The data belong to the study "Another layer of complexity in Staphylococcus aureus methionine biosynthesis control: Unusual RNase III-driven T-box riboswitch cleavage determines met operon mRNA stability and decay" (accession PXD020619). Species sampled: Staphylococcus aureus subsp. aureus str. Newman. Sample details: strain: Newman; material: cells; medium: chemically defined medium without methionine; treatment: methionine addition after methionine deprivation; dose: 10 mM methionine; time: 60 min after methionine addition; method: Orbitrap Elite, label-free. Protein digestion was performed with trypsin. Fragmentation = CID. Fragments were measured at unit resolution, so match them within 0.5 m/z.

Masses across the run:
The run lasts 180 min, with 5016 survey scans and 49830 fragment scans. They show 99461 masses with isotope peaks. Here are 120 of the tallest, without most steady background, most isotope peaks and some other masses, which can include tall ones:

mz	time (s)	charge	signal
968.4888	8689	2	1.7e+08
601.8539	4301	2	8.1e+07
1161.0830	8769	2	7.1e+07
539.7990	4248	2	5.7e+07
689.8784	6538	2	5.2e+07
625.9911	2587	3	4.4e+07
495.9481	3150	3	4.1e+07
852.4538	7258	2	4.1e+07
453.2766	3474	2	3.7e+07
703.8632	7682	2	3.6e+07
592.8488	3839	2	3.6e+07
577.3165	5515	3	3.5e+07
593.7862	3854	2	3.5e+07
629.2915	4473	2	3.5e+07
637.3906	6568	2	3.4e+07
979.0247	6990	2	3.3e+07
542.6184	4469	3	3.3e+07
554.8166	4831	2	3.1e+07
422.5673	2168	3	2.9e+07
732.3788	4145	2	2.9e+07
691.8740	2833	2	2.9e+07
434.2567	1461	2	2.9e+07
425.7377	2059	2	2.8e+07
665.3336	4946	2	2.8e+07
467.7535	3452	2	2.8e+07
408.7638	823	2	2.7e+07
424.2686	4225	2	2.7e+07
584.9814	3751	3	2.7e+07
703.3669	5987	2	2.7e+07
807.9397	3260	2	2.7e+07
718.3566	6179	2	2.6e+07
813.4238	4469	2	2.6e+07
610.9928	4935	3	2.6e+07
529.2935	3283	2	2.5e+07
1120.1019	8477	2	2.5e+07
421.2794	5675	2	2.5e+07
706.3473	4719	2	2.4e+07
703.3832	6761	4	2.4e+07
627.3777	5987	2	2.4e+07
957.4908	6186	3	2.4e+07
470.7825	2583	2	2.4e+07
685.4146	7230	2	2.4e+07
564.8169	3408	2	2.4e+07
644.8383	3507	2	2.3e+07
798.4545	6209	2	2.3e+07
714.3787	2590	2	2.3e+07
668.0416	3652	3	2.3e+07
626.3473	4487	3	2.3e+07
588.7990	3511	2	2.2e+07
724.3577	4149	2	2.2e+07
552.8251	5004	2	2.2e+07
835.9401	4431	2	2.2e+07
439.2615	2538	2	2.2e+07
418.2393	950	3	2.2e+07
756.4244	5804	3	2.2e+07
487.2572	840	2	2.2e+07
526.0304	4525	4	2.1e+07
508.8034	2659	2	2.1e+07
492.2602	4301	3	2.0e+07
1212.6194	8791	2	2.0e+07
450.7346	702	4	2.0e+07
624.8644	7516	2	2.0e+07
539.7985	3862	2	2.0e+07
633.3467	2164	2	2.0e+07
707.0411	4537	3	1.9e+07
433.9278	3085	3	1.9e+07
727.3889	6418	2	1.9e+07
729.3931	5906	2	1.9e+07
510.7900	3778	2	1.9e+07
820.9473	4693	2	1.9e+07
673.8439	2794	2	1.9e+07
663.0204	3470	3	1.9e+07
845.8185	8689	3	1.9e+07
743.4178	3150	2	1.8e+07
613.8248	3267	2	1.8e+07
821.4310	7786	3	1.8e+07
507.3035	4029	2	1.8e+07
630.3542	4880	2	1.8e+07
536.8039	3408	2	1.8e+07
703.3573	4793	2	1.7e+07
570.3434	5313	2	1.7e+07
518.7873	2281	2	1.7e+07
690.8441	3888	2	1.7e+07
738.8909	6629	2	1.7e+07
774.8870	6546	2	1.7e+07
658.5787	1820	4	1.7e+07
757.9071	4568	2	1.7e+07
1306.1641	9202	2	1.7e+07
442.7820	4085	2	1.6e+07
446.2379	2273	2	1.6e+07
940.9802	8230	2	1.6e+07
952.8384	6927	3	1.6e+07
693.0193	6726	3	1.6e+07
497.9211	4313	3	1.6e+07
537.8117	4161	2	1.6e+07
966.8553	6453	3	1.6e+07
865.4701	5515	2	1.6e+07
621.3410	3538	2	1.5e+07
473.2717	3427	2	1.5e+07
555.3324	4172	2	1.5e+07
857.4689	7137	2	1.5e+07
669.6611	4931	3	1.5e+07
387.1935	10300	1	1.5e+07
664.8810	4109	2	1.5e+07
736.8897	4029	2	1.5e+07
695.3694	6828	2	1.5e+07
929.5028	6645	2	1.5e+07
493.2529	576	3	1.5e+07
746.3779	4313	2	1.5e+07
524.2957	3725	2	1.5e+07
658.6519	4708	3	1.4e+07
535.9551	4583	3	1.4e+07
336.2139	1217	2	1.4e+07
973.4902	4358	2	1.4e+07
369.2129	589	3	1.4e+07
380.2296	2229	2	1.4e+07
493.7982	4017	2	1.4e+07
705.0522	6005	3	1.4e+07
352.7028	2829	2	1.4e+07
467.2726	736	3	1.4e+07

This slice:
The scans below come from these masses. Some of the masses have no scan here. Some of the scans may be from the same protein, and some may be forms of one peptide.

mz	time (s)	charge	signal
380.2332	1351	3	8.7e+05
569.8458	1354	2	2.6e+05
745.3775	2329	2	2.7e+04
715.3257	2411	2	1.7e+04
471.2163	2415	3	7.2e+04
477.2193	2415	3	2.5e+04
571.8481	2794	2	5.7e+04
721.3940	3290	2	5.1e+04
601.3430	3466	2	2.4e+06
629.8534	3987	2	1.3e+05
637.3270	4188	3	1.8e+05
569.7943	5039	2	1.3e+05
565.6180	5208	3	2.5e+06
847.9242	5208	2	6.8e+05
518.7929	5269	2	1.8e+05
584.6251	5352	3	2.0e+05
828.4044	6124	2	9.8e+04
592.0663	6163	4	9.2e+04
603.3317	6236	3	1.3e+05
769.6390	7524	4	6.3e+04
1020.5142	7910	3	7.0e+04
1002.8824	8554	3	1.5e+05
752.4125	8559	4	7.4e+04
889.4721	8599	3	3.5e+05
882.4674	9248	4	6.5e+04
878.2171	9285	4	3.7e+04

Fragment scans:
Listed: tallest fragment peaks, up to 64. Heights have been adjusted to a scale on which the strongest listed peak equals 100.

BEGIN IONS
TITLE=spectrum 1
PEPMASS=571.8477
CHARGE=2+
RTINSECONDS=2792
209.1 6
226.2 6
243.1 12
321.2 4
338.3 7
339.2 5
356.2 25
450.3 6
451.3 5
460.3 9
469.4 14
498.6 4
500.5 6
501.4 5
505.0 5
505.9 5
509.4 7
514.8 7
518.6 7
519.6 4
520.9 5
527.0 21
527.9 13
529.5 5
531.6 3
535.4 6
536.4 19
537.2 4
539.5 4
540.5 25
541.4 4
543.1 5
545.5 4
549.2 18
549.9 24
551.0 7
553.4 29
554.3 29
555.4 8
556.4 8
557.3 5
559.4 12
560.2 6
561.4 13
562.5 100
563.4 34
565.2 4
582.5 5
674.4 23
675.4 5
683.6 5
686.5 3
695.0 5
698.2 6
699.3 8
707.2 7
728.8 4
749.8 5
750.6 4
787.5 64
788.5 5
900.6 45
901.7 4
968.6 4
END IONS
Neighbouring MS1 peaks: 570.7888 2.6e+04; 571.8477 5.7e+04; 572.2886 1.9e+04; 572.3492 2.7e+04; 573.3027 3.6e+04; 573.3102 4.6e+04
What each peak is: 460.3 [y4]; 561.4 [y5]; 674.4 [y6]; 787.5 [y7]; 900.6 [y8]; 243.1 [b2]; 356.2 [b3]; 469.4 [b4]; 582.5 [b5]; 683.6 [b6]; 968.6 [b9]; 226.2 [b2-NH3]; 338.3 [b3-H2O]; 562.5 [precursor-H2O++]; 675.4 [y6 iso1]; 788.5 [y7 iso1]; 901.7 [y8 iso1]
Suggested sequence: NKIILTGLDR - 99%

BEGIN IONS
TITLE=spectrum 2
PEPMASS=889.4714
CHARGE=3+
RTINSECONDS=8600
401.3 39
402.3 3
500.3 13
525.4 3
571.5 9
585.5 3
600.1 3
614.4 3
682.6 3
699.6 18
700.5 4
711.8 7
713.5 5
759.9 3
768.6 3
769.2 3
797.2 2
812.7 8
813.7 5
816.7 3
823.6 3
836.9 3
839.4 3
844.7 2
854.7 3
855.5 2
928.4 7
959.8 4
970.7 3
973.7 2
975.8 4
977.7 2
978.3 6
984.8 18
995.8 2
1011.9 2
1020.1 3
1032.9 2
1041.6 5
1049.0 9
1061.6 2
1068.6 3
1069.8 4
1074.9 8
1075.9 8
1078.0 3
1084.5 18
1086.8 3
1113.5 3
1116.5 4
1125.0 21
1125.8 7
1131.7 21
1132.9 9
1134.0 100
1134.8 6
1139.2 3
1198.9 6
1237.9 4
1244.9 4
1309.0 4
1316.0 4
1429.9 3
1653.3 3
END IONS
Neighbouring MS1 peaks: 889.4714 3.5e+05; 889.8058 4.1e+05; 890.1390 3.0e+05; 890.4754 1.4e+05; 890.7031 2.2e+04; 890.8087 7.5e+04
What each peak is: 401.3 [y3]; 500.3 [y4]; 571.5 [y5]; 699.6 [y6]; 812.7 [y7]; 959.8 [y8]; 1074.9 [y9]; 1131.7 [y10]; 1244.9 [y11]; 1316.0 [y12]; 1429.9 [y13]; 977.7 [y17++]; 585.5 [b5]; 713.5 [b6]; 768.6 [b13++]; 797.2 [b14++]; 854.7 [b15++]; 928.4 [b16++]; 984.8 [b17++]; 1049.0 [b18++]; 1084.5 [b19++]; 1134.0 [b20++]; 682.6 [y6-NH3]; 1125.0 [b20-H2O++ or b9]; 402.3 [y3 iso1]; 700.5 [y6 iso1]; 813.7 [y7 iso1]; 1132.9 [y10 iso1]
Suggested sequence: VKLEDQPQWINALGDFIQAVPER - 50%; or VKLEDQPQWLNALGDFIQAVPER - 50%

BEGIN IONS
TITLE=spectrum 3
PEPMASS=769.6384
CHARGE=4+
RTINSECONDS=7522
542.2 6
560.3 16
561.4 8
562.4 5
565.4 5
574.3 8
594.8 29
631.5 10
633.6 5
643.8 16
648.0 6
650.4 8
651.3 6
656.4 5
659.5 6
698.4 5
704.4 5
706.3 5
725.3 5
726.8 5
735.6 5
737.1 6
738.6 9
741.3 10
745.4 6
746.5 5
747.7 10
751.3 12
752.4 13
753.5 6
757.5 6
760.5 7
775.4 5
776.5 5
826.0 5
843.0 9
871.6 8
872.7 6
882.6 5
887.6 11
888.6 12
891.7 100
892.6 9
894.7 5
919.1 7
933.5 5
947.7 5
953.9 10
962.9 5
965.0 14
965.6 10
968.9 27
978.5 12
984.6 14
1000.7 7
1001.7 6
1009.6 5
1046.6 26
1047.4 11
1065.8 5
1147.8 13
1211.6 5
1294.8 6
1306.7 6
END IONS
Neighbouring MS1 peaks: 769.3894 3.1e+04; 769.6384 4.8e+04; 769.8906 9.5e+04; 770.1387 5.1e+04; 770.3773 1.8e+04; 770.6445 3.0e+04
What each peak is: 542.2 [y4]; 843.0 [y14++]; 891.7 [y15++]; 594.8 [y15+++]; 965.0 [y16++]; 643.8 [y16+++]; 1046.6 [y17++]; 968.9 [y24+++]; 871.6 [b8]; 984.6 [b9]; 574.3 [b10++]; 1294.8 [b11]; 738.6 [b7-H2O]; 752.4 [b13-NH3++ or b13-H2O++]
Suggested sequence: TALLKDNDIYFPEELKSAEDQLFTM[Oxidation]K - 90%

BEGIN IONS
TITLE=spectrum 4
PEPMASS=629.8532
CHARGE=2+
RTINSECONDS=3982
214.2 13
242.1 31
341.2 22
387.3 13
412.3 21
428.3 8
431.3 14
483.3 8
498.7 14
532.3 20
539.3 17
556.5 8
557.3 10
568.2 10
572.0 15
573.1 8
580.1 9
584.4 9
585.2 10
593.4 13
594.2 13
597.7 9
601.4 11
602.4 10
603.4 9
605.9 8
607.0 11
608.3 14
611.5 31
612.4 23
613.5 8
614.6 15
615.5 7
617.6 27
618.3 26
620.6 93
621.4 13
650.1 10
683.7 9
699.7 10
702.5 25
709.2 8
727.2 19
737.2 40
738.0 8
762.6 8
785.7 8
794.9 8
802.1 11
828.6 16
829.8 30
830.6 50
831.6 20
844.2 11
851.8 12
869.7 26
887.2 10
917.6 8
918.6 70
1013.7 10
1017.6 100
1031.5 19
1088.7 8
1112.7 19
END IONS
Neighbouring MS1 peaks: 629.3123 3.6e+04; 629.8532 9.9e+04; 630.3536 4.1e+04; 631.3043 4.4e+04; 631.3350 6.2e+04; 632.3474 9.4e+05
What each peak is: 431.3 [y4]; 532.3 [y5]; 702.5 [y7]; 918.6 [y9]; 1017.6 [y10]; 1088.7 [y11]; 242.1 [b2]; 341.2 [b3]; 428.3 [b4]; 557.3 [b5]; 828.6 [b8]; 1013.7 [b10]; 1112.7 [b11]; 539.3 [b5-H2O]; 214.2 [a2]; 620.6 [precursor-H2O++]
Suggested sequence: [Carbamidomethyl]-IAVSEAVTNAVK - 70%

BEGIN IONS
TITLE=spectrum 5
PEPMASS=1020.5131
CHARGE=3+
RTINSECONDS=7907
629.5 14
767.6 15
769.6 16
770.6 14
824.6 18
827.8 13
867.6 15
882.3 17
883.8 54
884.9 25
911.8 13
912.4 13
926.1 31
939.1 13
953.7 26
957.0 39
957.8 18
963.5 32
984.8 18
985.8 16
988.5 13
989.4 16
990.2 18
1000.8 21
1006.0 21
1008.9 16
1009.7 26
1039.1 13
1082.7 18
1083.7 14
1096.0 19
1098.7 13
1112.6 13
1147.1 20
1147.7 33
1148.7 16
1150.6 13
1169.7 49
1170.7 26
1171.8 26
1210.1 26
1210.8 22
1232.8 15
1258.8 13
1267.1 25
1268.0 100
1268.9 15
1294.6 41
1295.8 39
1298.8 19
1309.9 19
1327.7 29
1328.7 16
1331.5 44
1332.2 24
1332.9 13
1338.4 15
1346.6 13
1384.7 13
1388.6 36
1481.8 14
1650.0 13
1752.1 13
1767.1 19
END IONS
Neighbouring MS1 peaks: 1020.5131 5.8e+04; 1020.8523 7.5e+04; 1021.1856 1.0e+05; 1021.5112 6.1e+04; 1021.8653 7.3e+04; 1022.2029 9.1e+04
Against scan 3, this peptide measures about 16.01 Da lighter. Recurring here: scan 3's b9 and b11. Shifted by that mass, divided by the ion's charge: that scan's y15++ to 883.8, y16++ to 957.0, y24+++ to 963.5.
What each peak is: 767.6 [y6]; 1082.7 [y9]; 1169.7 [y10]; 883.8 [y15++]; 957.0 [y16++]; 1267.1 [y21++]; 1331.5 [y22++]; 963.5 [y24+++]; 984.8 [b9]; 1147.7 [b10]; 1294.6 [b11]; 1650.0 [b14]; 1147.1 [b20++]; 1268.0 [b22++]; 1332.2 [b23-H2O++]; 882.3 [y7 or b15++]; 1083.7 [y9 iso1]; 1148.7 [b10 iso1]; 1170.7 [y10 iso1]; 1295.8 [b11 iso1]
Suggested sequence: TALLKDNDIYFPEELKSAEDQLFTMK - 99%

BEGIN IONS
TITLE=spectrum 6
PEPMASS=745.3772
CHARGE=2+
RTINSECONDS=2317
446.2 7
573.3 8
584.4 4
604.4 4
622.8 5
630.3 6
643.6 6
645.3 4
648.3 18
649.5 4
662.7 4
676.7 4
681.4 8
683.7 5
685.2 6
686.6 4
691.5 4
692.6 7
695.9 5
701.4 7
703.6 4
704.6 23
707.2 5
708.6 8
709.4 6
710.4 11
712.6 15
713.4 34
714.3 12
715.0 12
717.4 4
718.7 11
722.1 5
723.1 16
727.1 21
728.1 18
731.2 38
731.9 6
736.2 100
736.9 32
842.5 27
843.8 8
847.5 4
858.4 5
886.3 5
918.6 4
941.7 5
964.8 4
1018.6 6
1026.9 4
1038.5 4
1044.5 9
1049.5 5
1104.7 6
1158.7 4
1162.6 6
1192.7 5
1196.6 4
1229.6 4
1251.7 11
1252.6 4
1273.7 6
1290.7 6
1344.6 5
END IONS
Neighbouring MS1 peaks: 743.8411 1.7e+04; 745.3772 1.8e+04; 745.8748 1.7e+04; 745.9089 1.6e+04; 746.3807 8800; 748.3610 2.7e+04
What each peak is: 446.2 [y4]; 842.5 [y8]; 941.7 [y9]; 1104.7 [y10]; 1251.7 [y11]; 648.3 [b5]; 858.4 [b7]; 1044.5 [b9]; 1229.6 [b11]; 630.3 [b5-H2O]; 717.4 [a6]; 736.2 [precursor-H2O++]; 1252.6 [y11 iso1]
Suggested sequence: HTM[Oxidation]YVPLSVNANK - 99%

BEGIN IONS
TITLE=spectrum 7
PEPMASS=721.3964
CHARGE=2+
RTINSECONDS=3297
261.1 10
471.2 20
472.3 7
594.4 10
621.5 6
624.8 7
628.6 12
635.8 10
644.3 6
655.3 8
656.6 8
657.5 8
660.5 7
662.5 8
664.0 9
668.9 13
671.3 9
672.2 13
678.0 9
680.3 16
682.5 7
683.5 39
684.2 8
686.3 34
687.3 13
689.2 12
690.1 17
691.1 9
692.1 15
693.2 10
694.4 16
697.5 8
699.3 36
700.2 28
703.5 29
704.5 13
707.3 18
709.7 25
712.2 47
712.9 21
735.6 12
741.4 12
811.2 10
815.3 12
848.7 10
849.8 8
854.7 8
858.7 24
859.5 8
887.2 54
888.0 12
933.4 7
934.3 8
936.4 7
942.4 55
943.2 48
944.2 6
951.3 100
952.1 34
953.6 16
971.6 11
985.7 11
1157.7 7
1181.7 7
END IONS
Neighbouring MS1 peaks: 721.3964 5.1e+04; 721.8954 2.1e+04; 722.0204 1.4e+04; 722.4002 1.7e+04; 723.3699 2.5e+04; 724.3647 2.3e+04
What each peak is: 261.1 [y2]; 471.2 [y4]; 735.6 [y6]; 985.7 [y8]; 1157.7 [y10]; 594.4 [b5]; 707.3 [b6]; 971.6 [b8]; 1181.7 [b10]; 953.6 [b8-H2O]; 712.2 [precursor-H2O++]; 472.3 [y4 iso1]
Suggested sequence: [Carbamidomethyl]-LNTAHITYPLNK - 50%

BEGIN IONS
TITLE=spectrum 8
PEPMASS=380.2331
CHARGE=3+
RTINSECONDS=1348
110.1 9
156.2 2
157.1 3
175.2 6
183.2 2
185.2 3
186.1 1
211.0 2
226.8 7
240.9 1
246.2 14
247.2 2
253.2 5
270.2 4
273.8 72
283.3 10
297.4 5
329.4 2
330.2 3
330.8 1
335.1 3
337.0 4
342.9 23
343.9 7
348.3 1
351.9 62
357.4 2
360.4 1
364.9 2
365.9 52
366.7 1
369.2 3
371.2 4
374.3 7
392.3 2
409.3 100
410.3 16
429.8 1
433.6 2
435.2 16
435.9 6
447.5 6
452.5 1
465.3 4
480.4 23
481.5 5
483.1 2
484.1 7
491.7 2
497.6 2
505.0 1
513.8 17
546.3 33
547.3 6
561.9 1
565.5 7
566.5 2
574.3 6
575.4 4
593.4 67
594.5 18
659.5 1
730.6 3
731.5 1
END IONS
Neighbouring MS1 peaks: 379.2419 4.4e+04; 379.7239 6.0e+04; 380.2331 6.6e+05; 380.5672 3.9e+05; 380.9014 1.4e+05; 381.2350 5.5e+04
What each peak is: 175.2 [y1]; 246.2 [y2]; 409.3 [y3]; 546.3 [y4]; 273.8 [y4++]; 330.2 [y5++]; 435.2 [y7++]; 342.9 [y8+++]; 270.2 [b2]; 480.4 [b4]; 593.4 [b5]; 297.4 [b5++]; 730.6 [b6]; 365.9 [b6++]; 447.5 [b7++]; 483.1 [b8++]; 157.1 [y1-H2O]; 253.2 [b2-NH3]; 110.1 [Imm-H]; 410.3 [y3 iso1]; 481.5 [b4 iso1]; 547.3 [y4 iso1]; 594.5 [b5 iso1]; 731.5 [b6 iso1]
Suggested sequence: LRPLLHYAR - 99%

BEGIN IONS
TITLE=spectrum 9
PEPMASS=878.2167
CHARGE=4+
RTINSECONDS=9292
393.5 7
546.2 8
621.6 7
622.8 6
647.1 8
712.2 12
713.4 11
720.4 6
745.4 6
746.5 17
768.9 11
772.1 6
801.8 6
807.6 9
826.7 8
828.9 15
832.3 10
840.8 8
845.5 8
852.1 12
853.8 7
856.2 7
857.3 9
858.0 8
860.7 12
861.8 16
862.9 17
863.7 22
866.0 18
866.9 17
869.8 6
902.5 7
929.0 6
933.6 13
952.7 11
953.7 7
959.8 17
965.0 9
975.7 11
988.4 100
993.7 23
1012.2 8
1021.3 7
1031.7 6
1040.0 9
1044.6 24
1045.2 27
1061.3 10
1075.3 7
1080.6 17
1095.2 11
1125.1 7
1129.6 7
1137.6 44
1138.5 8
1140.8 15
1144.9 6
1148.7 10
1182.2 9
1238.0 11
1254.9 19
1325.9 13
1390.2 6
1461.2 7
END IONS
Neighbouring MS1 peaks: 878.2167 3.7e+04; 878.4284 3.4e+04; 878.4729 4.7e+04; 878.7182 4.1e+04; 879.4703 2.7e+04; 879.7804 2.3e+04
What each peak is: 772.1 [y14++]; 828.9 [y15++]; 959.8 [y17++]; 988.4 [y18++]; 1044.6 [y19++]; 933.6 [y25+++]; 1095.2 [y29+++]; 712.2 [b12++]; 1182.2 [b21++]; 745.4 [y7-H2O]; 1129.6 [y10-H2O]; 1390.2 [y25-H2O++]; 975.7 [b17-H2O++]; 845.5 [y8-NH3 or b15-H2O++]
Suggested sequence: VKLEDQPQWINALGDFIQAVPERVDALVMSK - 50%; or VKLEDQPQWLNALGDFIQAVPERVDALVMSK - 50%

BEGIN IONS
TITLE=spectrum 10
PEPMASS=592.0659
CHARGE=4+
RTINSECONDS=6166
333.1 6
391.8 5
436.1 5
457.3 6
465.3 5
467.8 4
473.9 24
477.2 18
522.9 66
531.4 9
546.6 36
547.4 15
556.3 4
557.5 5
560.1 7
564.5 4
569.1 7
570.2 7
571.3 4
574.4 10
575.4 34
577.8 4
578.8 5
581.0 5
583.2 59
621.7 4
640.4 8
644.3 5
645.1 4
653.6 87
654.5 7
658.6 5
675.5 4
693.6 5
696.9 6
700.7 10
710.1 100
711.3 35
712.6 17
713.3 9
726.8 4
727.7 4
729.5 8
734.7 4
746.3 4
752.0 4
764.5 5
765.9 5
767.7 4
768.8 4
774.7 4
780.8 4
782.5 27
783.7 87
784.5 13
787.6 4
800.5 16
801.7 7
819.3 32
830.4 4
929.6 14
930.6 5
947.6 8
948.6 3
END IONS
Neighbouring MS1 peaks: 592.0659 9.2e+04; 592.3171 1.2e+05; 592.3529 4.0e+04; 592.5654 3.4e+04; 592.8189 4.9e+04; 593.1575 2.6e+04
What each peak is: 700.7 [y6]; 787.6 [y7]; 653.6 [y11++]; 710.1 [y12++]; 473.9 [y12+++]; 783.7 [y13++]; 522.9 [y13+++]; 819.3 [y14++]; 546.6 [y14+++]; 729.5 [b7]; 800.5 [b8]; 640.4 [b6-H2O]; 782.5 [b8-H2O]; 929.6 [b9-H2O]; 801.7 [b8 iso1]
Suggested sequence: ETLKDAAAFIDEHHSDVLLIK - 99%

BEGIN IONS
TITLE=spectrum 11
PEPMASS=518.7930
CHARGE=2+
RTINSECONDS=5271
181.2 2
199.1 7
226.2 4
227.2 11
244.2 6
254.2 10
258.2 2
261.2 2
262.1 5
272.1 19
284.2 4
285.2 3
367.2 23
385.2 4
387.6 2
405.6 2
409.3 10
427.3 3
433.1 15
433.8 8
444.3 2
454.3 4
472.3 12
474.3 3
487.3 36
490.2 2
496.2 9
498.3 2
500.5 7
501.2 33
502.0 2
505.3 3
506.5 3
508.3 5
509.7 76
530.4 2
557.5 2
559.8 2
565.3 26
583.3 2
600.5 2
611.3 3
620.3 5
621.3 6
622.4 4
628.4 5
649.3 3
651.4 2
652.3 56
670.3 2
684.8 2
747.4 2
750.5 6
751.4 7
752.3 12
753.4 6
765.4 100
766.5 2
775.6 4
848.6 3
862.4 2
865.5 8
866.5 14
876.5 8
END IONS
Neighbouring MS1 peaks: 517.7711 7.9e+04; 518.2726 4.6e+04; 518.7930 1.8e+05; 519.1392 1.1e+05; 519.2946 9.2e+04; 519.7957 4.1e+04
What each peak is: 262.1 [y2]; 409.3 [y3]; 508.3 [y4]; 565.3 [y5]; 652.3 [y6]; 765.4 [y7]; 866.5 [y8]; 433.8 [y8++]; 272.1 [b2]; 385.2 [b3]; 472.3 [b4]; 628.4 [b6]; 775.6 [b7]; 862.4 [b8]; 490.2 [y4-H2O]; 254.2 [b2-H2O]; 367.2 [b3-H2O]; 454.3 [b4-H2O]; 509.7 [precursor-H2O++]; 766.5 [y7 iso1]
Suggested sequence: [Carbamidomethyl]-LTLSGVFSR - 75%

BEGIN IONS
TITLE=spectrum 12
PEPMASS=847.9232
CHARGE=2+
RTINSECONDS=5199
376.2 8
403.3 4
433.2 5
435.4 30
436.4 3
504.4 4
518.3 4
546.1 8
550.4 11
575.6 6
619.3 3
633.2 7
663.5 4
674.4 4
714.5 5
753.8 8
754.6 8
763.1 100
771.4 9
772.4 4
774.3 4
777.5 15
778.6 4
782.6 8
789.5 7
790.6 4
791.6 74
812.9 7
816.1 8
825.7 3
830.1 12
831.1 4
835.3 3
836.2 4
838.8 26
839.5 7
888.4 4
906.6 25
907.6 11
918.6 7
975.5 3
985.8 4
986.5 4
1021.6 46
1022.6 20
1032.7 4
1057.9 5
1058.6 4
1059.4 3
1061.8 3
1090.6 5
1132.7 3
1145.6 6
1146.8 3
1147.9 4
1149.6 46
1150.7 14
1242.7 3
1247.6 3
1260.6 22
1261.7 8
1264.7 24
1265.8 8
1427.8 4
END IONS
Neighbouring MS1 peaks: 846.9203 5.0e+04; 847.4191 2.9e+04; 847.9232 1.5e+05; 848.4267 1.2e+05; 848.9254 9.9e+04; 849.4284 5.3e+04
What each peak is: 435.4 [y3]; 550.4 [y4]; 663.5 [y5]; 777.5 [y6]; 906.6 [y7]; 1021.6 [y8]; 1149.6 [y9]; 1264.7 [y10]; 1427.8 [y11]; 714.5 [y11++]; 763.1 [y12++]; 791.6 [y13++]; 674.4 [b6]; 789.5 [b7]; 918.6 [b8]; 1032.7 [b9]; 1145.6 [b10]; 1260.6 [b11]; 1132.7 [y9-NH3]; 1247.6 [y10-NH3]; 771.4 [b7-H2O]; 1242.7 [b11-H2O]; 403.3 [a4]; 518.3 [a5]; 838.8 [precursor-H2O++]; 436.4 [y3 iso1]; 778.6 [y6 iso1]; 790.6 [b7 iso1]; 907.6 [y7 iso1]; 1022.6 [y8 iso1]; 1146.8 [b10 iso1]; 1150.7 [y9 iso1]; 1261.7 [b11 iso1]; 1265.8 [y10 iso1]
Suggested sequence: IGPYDKDENIDFLR - 99%

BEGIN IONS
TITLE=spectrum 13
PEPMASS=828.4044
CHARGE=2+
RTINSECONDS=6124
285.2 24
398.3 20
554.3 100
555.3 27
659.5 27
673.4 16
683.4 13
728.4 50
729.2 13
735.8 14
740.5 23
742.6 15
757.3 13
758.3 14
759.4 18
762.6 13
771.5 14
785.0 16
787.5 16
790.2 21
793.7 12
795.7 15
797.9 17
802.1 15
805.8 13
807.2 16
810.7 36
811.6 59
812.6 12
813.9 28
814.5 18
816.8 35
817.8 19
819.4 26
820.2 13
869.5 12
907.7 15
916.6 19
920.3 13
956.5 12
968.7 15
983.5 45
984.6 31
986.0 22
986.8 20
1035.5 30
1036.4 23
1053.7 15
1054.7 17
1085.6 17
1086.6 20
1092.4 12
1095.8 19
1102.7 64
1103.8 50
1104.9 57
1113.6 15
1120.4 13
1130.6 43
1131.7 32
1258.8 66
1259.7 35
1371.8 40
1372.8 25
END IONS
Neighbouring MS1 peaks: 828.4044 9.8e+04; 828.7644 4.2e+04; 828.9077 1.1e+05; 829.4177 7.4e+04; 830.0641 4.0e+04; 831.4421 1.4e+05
What each peak is: 554.3 [y4]; 683.4 [y5]; 740.5 [y6]; 869.5 [y7]; 983.5 [y8]; 1130.6 [y9]; 1258.8 [y10]; 1371.8 [y11]; 285.2 [b2]; 398.3 [b3]; 673.4 [b5]; 787.5 [b6]; 916.6 [b7]; 1102.7 [b9]; 1113.6 [y9-NH3]; 956.5 [b8-NH3]; 1085.6 [b9-NH3]; 819.4 [precursor-H2O++]; 555.3 [y4 iso1]; 984.6 [y8 iso1]; 1103.8 [b9 iso1]; 1131.7 [y9 iso1]; 1259.7 [y10 iso1]; 1372.8 [y11 iso1]
Suggested sequence: [Carbamidomethyl]-LNIQFNEGEPYFK - 55%

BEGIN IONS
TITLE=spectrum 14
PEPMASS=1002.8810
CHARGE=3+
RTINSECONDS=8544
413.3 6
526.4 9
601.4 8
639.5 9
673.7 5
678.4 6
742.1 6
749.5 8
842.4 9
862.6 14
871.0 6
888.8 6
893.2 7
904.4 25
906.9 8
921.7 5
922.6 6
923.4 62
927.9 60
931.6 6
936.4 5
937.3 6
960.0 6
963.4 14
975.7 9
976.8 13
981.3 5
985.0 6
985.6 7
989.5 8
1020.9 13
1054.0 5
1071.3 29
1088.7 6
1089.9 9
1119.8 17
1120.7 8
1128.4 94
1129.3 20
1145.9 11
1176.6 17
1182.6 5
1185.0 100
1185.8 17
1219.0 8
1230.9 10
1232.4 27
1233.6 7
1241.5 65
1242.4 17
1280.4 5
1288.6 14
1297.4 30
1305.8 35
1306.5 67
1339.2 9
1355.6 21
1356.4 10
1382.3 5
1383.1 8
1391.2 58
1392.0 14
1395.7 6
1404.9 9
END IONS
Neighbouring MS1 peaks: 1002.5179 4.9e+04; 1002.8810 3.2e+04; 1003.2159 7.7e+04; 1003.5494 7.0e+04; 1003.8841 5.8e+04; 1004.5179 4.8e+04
What each peak is: 678.4 [y5]; 749.5 [y6]; 862.6 [y7]; 975.7 [y8]; 673.7 [y11++]; 742.1 [y12++]; 842.4 [y14++]; 963.4 [y16++]; 1020.9 [y17++]; 1071.3 [y18++]; 1128.4 [y19++]; 1185.0 [y20++]; 1241.5 [y21++]; 1305.8 [y22++]; 871.0 [y22+++]; 1355.6 [y23++]; 1391.2 [y24++]; 927.9 [y24+++]; 526.4 [b5]; 639.5 [b6]; 906.9 [y15++ or b24+++]
Suggested sequence: LIAVEILNTDLEEAHKNQILAEFLNR - 99%

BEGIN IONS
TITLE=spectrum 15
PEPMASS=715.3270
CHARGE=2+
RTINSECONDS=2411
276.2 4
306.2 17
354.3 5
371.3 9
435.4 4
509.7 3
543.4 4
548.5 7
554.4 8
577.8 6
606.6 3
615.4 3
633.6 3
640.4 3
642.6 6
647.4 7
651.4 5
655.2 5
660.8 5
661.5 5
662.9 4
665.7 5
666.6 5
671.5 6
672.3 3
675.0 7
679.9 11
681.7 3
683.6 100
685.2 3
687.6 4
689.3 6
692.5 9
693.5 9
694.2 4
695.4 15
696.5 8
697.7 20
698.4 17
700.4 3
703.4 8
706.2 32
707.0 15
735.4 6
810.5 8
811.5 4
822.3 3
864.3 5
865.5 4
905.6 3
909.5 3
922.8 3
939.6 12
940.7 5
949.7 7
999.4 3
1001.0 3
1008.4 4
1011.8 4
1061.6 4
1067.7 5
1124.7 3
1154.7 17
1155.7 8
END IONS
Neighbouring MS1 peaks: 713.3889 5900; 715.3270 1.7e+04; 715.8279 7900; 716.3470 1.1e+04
What each peak is: 306.2 [y2]; 435.4 [y3]; 548.5 [y4]; 695.4 [y5]; 810.5 [y6]; 939.6 [y7]; 1067.7 [y8]; 1154.7 [y9]; 276.2 [b2]; 735.4 [b6]; 1124.7 [b9]; 706.2 [precursor-H2O++]; 696.5 [y5 iso1]; 811.5 [y6 iso1]; 940.7 [y7 iso1]; 1155.7 [y9 iso1]
Suggested sequence: M[Oxidation]QSKEDFIEMR - 99%

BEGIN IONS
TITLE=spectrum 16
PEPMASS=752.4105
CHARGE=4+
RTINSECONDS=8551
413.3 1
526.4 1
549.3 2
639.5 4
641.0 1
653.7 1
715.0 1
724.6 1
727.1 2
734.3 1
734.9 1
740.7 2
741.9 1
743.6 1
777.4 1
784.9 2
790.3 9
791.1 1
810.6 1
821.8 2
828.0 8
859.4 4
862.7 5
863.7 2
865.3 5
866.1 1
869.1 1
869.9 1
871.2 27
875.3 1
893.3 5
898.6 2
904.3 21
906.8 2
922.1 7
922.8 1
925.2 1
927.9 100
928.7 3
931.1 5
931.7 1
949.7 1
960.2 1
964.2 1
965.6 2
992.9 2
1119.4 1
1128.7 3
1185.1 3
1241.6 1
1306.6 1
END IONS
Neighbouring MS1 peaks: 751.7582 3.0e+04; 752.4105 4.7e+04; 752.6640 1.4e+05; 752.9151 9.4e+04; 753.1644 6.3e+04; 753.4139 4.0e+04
The same neutral mass as scan 14, in a different charge state and at about the same time. Shared peaks include that scan's b6, y7, y20++, y22+++ and y24+++.
What each peak is: 862.7 [y7]; 1185.1 [y20++]; 790.3 [y20+++]; 828.0 [y21+++]; 871.2 [y22+++]; 904.3 [y23+++]; 927.9 [y24+++]; 965.6 [y25+++]; 639.5 [b6]; 863.7 [y7 iso1]
Suggested sequence: LIAVEILNTDLEEAHKNQILAEFLNR - 99%

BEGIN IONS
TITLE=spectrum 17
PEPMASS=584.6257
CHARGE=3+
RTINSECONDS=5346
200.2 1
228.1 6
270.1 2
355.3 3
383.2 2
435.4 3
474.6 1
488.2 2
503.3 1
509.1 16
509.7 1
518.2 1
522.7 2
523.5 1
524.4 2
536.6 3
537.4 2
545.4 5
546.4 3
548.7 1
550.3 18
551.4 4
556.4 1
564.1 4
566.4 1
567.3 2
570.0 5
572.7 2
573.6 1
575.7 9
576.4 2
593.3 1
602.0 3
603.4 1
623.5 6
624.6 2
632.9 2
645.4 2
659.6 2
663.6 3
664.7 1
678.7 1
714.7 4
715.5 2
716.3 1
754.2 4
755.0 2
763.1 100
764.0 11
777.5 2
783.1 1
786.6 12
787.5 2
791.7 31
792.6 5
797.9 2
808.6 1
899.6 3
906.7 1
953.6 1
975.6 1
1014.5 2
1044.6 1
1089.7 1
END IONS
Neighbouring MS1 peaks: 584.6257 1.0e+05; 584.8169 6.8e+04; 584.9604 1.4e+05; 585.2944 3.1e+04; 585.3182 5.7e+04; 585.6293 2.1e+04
Relative to scan 12, this peptide measures about 57.02 Da heavier. Recurring here: that scan's y3, y4, y5, y11++, y12++ and y13++.
What each peak is: 435.4 [y3]; 550.3 [y4]; 663.6 [y5]; 575.7 [y9++]; 714.7 [y11++]; 763.1 [y12++]; 509.1 [y12+++]; 791.7 [y13++]; 228.1 [b2]; 545.4 [b9++]; 602.0 [b10++]; 659.6 [b11++]; 551.4 [y4 iso1]; 664.7 [y5 iso1]
Suggested sequence: [Carbamidomethyl]-IGPYDKDENIDFLR - 85%

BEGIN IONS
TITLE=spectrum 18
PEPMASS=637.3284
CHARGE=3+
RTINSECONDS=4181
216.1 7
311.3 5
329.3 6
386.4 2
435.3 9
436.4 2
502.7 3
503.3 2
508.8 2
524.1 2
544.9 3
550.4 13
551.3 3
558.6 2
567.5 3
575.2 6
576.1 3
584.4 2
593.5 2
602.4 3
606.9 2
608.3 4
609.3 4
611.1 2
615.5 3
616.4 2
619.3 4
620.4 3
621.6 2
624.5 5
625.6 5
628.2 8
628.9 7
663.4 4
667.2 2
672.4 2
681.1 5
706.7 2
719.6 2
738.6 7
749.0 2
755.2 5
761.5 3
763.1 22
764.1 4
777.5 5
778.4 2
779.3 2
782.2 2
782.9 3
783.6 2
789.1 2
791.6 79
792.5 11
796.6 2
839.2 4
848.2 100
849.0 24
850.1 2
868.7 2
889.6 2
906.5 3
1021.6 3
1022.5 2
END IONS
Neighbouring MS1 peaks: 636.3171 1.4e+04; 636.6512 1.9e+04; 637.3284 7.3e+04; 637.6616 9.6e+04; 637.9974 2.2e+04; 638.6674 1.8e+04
Compared with scan 17, this peptide measures about 158.11 Da heavier. The peaks in common include that scan's y3, y4, y5, y12++ and y13++. Moved by the same mass, divided by the ion's charge: scan 17's b2 to 386.4 (b4 here), b10++ to 681.1 (b12++ here), b11++ to 738.6 (b13++ here).
What each peak is: 435.3 [y3]; 550.4 [y4]; 663.4 [y5]; 777.5 [y6]; 906.5 [y7]; 1021.6 [y8]; 763.1 [y12++]; 791.6 [y13++]; 848.2 [y14++]; 216.1 [b2]; 329.3 [b3]; 386.4 [b4]; 761.5 [b7]; 681.1 [b12++]; 738.6 [b13++]; 311.3 [b3-H2O]; 628.2 [b6-H2O]; 551.3 [y4 iso1]; 778.4 [y6 iso1]; 1022.5 [y8 iso1]
Suggested sequence: SKIGPYDKDENIDFLR - 99%

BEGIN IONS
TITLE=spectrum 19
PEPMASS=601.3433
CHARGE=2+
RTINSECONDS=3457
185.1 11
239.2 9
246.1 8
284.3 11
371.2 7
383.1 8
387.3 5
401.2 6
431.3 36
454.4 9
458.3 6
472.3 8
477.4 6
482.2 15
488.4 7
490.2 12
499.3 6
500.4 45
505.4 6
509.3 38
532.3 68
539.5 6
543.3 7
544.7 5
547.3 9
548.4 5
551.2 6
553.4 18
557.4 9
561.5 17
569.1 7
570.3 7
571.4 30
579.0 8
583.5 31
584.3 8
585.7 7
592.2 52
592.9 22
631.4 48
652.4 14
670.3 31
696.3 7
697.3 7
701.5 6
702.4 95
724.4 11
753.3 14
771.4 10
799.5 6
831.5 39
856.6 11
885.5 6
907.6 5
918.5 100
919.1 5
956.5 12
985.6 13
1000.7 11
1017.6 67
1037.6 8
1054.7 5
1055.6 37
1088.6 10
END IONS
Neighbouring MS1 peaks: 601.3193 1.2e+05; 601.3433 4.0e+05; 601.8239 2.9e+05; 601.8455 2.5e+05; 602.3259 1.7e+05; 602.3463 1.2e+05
What each peak is: 246.1 [y2]; 431.3 [y4]; 532.3 [y5]; 631.4 [y6]; 702.4 [y7]; 831.5 [y8]; 918.5 [y9]; 1017.6 [y10]; 509.3 [y10++]; 1088.6 [y11]; 185.1 [b2]; 284.3 [b3]; 371.2 [b4]; 500.4 [b5]; 571.4 [b6]; 670.3 [b7]; 771.4 [b8]; 885.5 [b9]; 956.5 [b10]; 1055.6 [b11]; 482.2 [b5-H2O]; 553.4 [b6-H2O]; 652.4 [b7-H2O]; 753.3 [b8-H2O]; 1037.6 [b11-H2O]; 472.3 [a5]; 543.3 [a6]; 592.2 [precursor-H2O++]
Suggested sequence: IAVSEAVTNAVK - 99%

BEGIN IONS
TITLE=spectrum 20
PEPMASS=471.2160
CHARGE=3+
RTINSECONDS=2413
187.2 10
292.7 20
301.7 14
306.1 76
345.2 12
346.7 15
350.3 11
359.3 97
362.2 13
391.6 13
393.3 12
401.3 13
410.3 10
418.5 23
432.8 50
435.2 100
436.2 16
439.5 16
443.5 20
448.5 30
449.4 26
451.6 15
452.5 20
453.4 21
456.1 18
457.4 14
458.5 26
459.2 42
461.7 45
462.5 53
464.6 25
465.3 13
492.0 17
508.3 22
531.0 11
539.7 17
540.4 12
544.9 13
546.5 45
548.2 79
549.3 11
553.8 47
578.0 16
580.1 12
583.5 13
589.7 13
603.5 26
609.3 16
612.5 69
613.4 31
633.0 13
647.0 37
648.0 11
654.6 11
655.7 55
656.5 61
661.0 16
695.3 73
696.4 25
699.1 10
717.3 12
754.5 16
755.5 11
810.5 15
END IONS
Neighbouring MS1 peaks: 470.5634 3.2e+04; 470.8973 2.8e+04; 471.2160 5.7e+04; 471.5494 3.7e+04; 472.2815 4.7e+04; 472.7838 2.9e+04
What each peak is: 306.1 [y2]; 435.2 [y3]; 548.2 [y4]; 695.3 [y5]; 810.5 [y6]; 461.7 [y7++]; 633.0 [y10++]; 301.7 [b5++]; 717.3 [b6]; 359.3 [b6++]; 432.8 [b7++]; 553.8 [b9++]; 436.2 [y3 iso1]; 549.3 [y4 iso1]; 696.4 [y5 iso1]
Suggested sequence: M[Oxidation]QSKE[Dehydrated]DFIEMR - 40%; or M[Oxidation]QS[Dehydrated]KEDFIEMR - 40%; or M[Oxidation]QSKED[Dehydrated]FIEMR - 5%

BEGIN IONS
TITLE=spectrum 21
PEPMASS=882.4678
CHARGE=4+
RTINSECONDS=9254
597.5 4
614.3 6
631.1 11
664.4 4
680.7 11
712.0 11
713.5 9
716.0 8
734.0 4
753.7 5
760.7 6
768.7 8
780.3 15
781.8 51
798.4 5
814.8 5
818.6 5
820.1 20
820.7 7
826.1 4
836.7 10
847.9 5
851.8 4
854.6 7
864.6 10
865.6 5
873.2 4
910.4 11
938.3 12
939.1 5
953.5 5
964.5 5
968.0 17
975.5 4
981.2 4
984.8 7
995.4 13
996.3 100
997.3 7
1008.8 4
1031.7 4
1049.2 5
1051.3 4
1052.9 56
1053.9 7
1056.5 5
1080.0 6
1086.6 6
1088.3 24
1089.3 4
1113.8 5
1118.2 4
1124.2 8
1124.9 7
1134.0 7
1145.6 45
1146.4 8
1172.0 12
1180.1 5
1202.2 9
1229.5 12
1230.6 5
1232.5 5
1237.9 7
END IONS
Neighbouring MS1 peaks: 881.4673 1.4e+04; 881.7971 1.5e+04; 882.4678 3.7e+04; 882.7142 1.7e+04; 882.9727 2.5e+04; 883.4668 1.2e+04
What each peak is: 780.3 [y14++]; 836.7 [y15++]; 968.0 [y17++]; 996.3 [y18++]; 1052.9 [y19++]; 1088.3 [y20++]; 1145.6 [y21++]; 1202.2 [y22++]; 938.3 [b8]; 712.0 [b12++]; 768.7 [b13++]; 1134.0 [b20++]; 910.4 [y16++ or a8]; 939.1 [b8 iso1]
Suggested sequence: VKLEDQPQWINALGDFIQ[Deamidated]AVPERVDALVM[Oxidation]SK - 75%

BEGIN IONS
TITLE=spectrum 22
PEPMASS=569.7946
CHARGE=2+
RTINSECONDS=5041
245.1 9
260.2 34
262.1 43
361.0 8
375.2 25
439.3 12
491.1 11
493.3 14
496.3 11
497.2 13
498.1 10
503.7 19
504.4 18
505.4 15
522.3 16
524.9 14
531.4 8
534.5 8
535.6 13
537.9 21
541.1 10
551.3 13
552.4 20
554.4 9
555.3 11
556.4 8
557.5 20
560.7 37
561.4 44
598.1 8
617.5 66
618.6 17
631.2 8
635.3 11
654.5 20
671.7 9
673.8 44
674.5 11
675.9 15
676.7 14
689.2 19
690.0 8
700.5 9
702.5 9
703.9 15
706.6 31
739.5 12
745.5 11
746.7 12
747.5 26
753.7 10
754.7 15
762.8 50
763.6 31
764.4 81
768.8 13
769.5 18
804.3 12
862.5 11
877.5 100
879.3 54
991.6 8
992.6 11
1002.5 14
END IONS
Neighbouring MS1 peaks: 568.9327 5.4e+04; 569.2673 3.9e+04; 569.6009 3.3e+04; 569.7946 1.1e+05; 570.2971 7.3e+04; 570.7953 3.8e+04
What each peak is: 260.2 [y2]; 504.4 [y4]; 617.5 [y5]; 764.4 [y6]; 877.5 [y7]; 439.3 [y7++]; 991.6 [y8]; 496.3 [y8++]; 262.1 [b2]; 522.3 [b4]; 635.3 [b5]; 879.3 [b7]; 992.6 [b8]; 245.1 [b2-NH3]; 375.2 [y3 or b3]; 560.7 [precursor-H2O++]; 618.6 [y5 iso1]
Suggested sequence: FNIM[Oxidation]LEDIK - 99%

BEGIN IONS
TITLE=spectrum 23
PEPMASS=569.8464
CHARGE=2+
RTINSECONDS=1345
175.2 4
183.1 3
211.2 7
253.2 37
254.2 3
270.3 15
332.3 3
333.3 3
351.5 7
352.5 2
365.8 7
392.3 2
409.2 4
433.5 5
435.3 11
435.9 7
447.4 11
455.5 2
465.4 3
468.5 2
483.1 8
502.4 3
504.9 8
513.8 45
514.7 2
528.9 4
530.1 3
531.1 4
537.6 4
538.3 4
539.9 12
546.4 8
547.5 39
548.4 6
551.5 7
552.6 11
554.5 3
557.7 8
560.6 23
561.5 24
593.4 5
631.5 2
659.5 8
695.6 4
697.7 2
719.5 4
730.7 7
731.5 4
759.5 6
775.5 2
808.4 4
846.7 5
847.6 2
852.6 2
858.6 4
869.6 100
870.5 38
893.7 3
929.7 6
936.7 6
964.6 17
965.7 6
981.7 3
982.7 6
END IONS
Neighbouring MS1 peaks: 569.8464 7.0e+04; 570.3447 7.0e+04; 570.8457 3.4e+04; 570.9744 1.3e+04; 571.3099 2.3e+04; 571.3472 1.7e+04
Same neutral mass as scan 8, in a different charge state and at about the same time. Recurring here: that scan's b5, b6, b7++, b8++, y1, y3, y4 and y7++.
What each peak is: 175.2 [y1]; 409.2 [y3]; 546.4 [y4]; 659.5 [y5]; 869.6 [y7]; 435.3 [y7++]; 513.8 [y8++]; 270.3 [b2]; 593.4 [b5]; 730.7 [b6]; 893.7 [b7]; 447.4 [b7++]; 964.6 [b8]; 483.1 [b8++]; 392.3 [y3-NH3]; 852.6 [y7-NH3]; 253.2 [b2-NH3]; 936.7 [a8]; 731.5 [b6 iso1]; 870.5 [y7 iso1]; 965.7 [b8 iso1]
Suggested sequence: LRPLLHYAR - 99%

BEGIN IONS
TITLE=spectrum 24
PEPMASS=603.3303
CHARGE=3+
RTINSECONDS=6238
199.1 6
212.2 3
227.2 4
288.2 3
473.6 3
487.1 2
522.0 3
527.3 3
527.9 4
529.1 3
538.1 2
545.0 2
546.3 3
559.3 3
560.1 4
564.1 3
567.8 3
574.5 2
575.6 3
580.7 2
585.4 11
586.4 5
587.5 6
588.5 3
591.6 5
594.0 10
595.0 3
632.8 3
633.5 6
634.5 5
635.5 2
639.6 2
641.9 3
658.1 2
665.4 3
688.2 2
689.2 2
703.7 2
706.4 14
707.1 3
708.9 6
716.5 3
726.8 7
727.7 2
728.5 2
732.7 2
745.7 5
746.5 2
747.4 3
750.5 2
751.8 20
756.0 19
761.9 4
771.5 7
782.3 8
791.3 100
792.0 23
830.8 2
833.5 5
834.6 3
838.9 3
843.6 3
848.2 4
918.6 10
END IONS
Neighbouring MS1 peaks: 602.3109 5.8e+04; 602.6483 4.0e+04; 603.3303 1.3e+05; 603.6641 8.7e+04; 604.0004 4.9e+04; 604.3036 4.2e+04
Compared with scan 14, this peptide measures about 1198.65 Da lighter. Moved by the same mass, divided by the ion's charge: that scan's y20++ to 585.4 (y10++ here), y21++ to 641.9 (y11++ here), y22++ to 706.4 (y12++ here), y23++ to 756.0 (y13++ here), y24++ to 791.3 (y14++ here).
What each peak is: 585.4 [y10++]; 641.9 [y11++]; 706.4 [y12++]; 756.0 [y13++]; 791.3 [y14++]; 227.2 [b2]; 782.3 [y14-H2O++]
Suggested sequence: LIAVEILNTDLEEAHK - 95%

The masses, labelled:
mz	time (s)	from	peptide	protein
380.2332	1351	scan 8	LRPLLHYAR	Glycosyl transferase group 2 family protein (A0A0H3KA99)
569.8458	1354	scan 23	LRPLLHYAR	Glycosyl transferase group 2 family protein (A0A0H3KA99)
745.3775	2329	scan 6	HTM[Oxidation]YVPLSVNANK	Glycosyl transferase group 2 family protein (A0A0H3KA99)
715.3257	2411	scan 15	M[Oxidation]QSKEDFIEMR	rsbW
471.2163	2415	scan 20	M[Oxidation]QSKE[Dehydrated]DFIEMR (site uncertain)	rsbW
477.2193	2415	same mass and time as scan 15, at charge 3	M[Oxidation]QSKEDFIEMR	rsbW
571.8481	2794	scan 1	NKIILTGLDR	Glycosyl transferase group 2 family protein (A0A0H3KA99)
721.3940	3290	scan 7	[Carbamidomethyl]-LNTAHITYPLNK (only a guess)	Glycosyl transferase group 2 family protein (A0A0H3KA99), if the peptide is right
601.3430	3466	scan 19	IAVSEAVTNAVK	rsbW
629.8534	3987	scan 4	[Carbamidomethyl]-IAVSEAVTNAVK (uncertain)	rsbW, if the peptide is right
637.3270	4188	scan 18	SKIGPYDKDENIDFLR	rsbW
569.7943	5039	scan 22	FNIM[Oxidation]LEDIK	Glycosyl transferase group 2 family protein (A0A0H3KA99)
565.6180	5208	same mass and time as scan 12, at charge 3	IGPYDKDENIDFLR	rsbW
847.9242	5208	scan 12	IGPYDKDENIDFLR	rsbW
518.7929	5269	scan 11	[Carbamidomethyl]-LTLSGVFSR (uncertain)	rsbW, if the peptide is right
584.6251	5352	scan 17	[Carbamidomethyl]-IGPYDKDENIDFLR	rsbW
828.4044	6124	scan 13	[Carbamidomethyl]-LNIQFNEGEPYFK (uncertain)	Glycosyl transferase group 2 family protein (A0A0H3KA99), if the peptide is right
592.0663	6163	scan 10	ETLKDAAAFIDEHHSDVLLIK	Glycosyl transferase group 2 family protein (A0A0H3KA99)
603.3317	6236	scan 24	LIAVEILNTDLEEAHK	Glycosyl transferase group 2 family protein (A0A0H3KA99)
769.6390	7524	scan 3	TALLKDNDIYFPEELKSAEDQLFTM[Oxidation]K	Glycosyl transferase group 2 family protein (A0A0H3KA99)
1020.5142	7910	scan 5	TALLKDNDIYFPEELKSAEDQLFTMK	Glycosyl transferase group 2 family protein (A0A0H3KA99)
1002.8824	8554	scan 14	LIAVEILNTDLEEAHKNQILAEFLNR	Glycosyl transferase group 2 family protein (A0A0H3KA99)
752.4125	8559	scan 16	LIAVEILNTDLEEAHKNQILAEFLNR	Glycosyl transferase group 2 family protein (A0A0H3KA99)
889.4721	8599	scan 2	VKLEDQPQWINALGDFIQAVPER (I or L uncertain)	Glycosyl transferase group 2 family protein (A0A0H3KA99)
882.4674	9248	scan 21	VKLEDQPQWINALGDFIQ[Deamidated]AVPERVDALVM[Oxidation]SK (uncertain)	Glycosyl transferase group 2 family protein (A0A0H3KA99), if the peptide is right
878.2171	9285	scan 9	VKLEDQPQWINALGDFIQAVPERVDALVMSK (I or L uncertain)	Glycosyl transferase group 2 family protein (A0A0H3KA99)

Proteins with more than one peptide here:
- Scans 1, 2, 3, 5, 6, 8, 9, 10, 14, 16, 22, 23 and 24: 10 peptides of Glycosyl transferase group 2 family protein (NWMN_0192, A0A0H3KA99). These scans cover residues 99-119, 159-184, 227-252, 266-305, 396-408, 412-420 and 504-513 of its 573 residues. Scans 7, 13 and 21 may belong here too.
- Scans 12, 15, 17, 18, 19 and 20: 4 peptides of Serine-protein kinase RsbW (rsbW, A6QIR1). These scans cover residues 1-11, 45-56 and 97-112 of its 159 residues. Scans 4 and 11 may belong here too.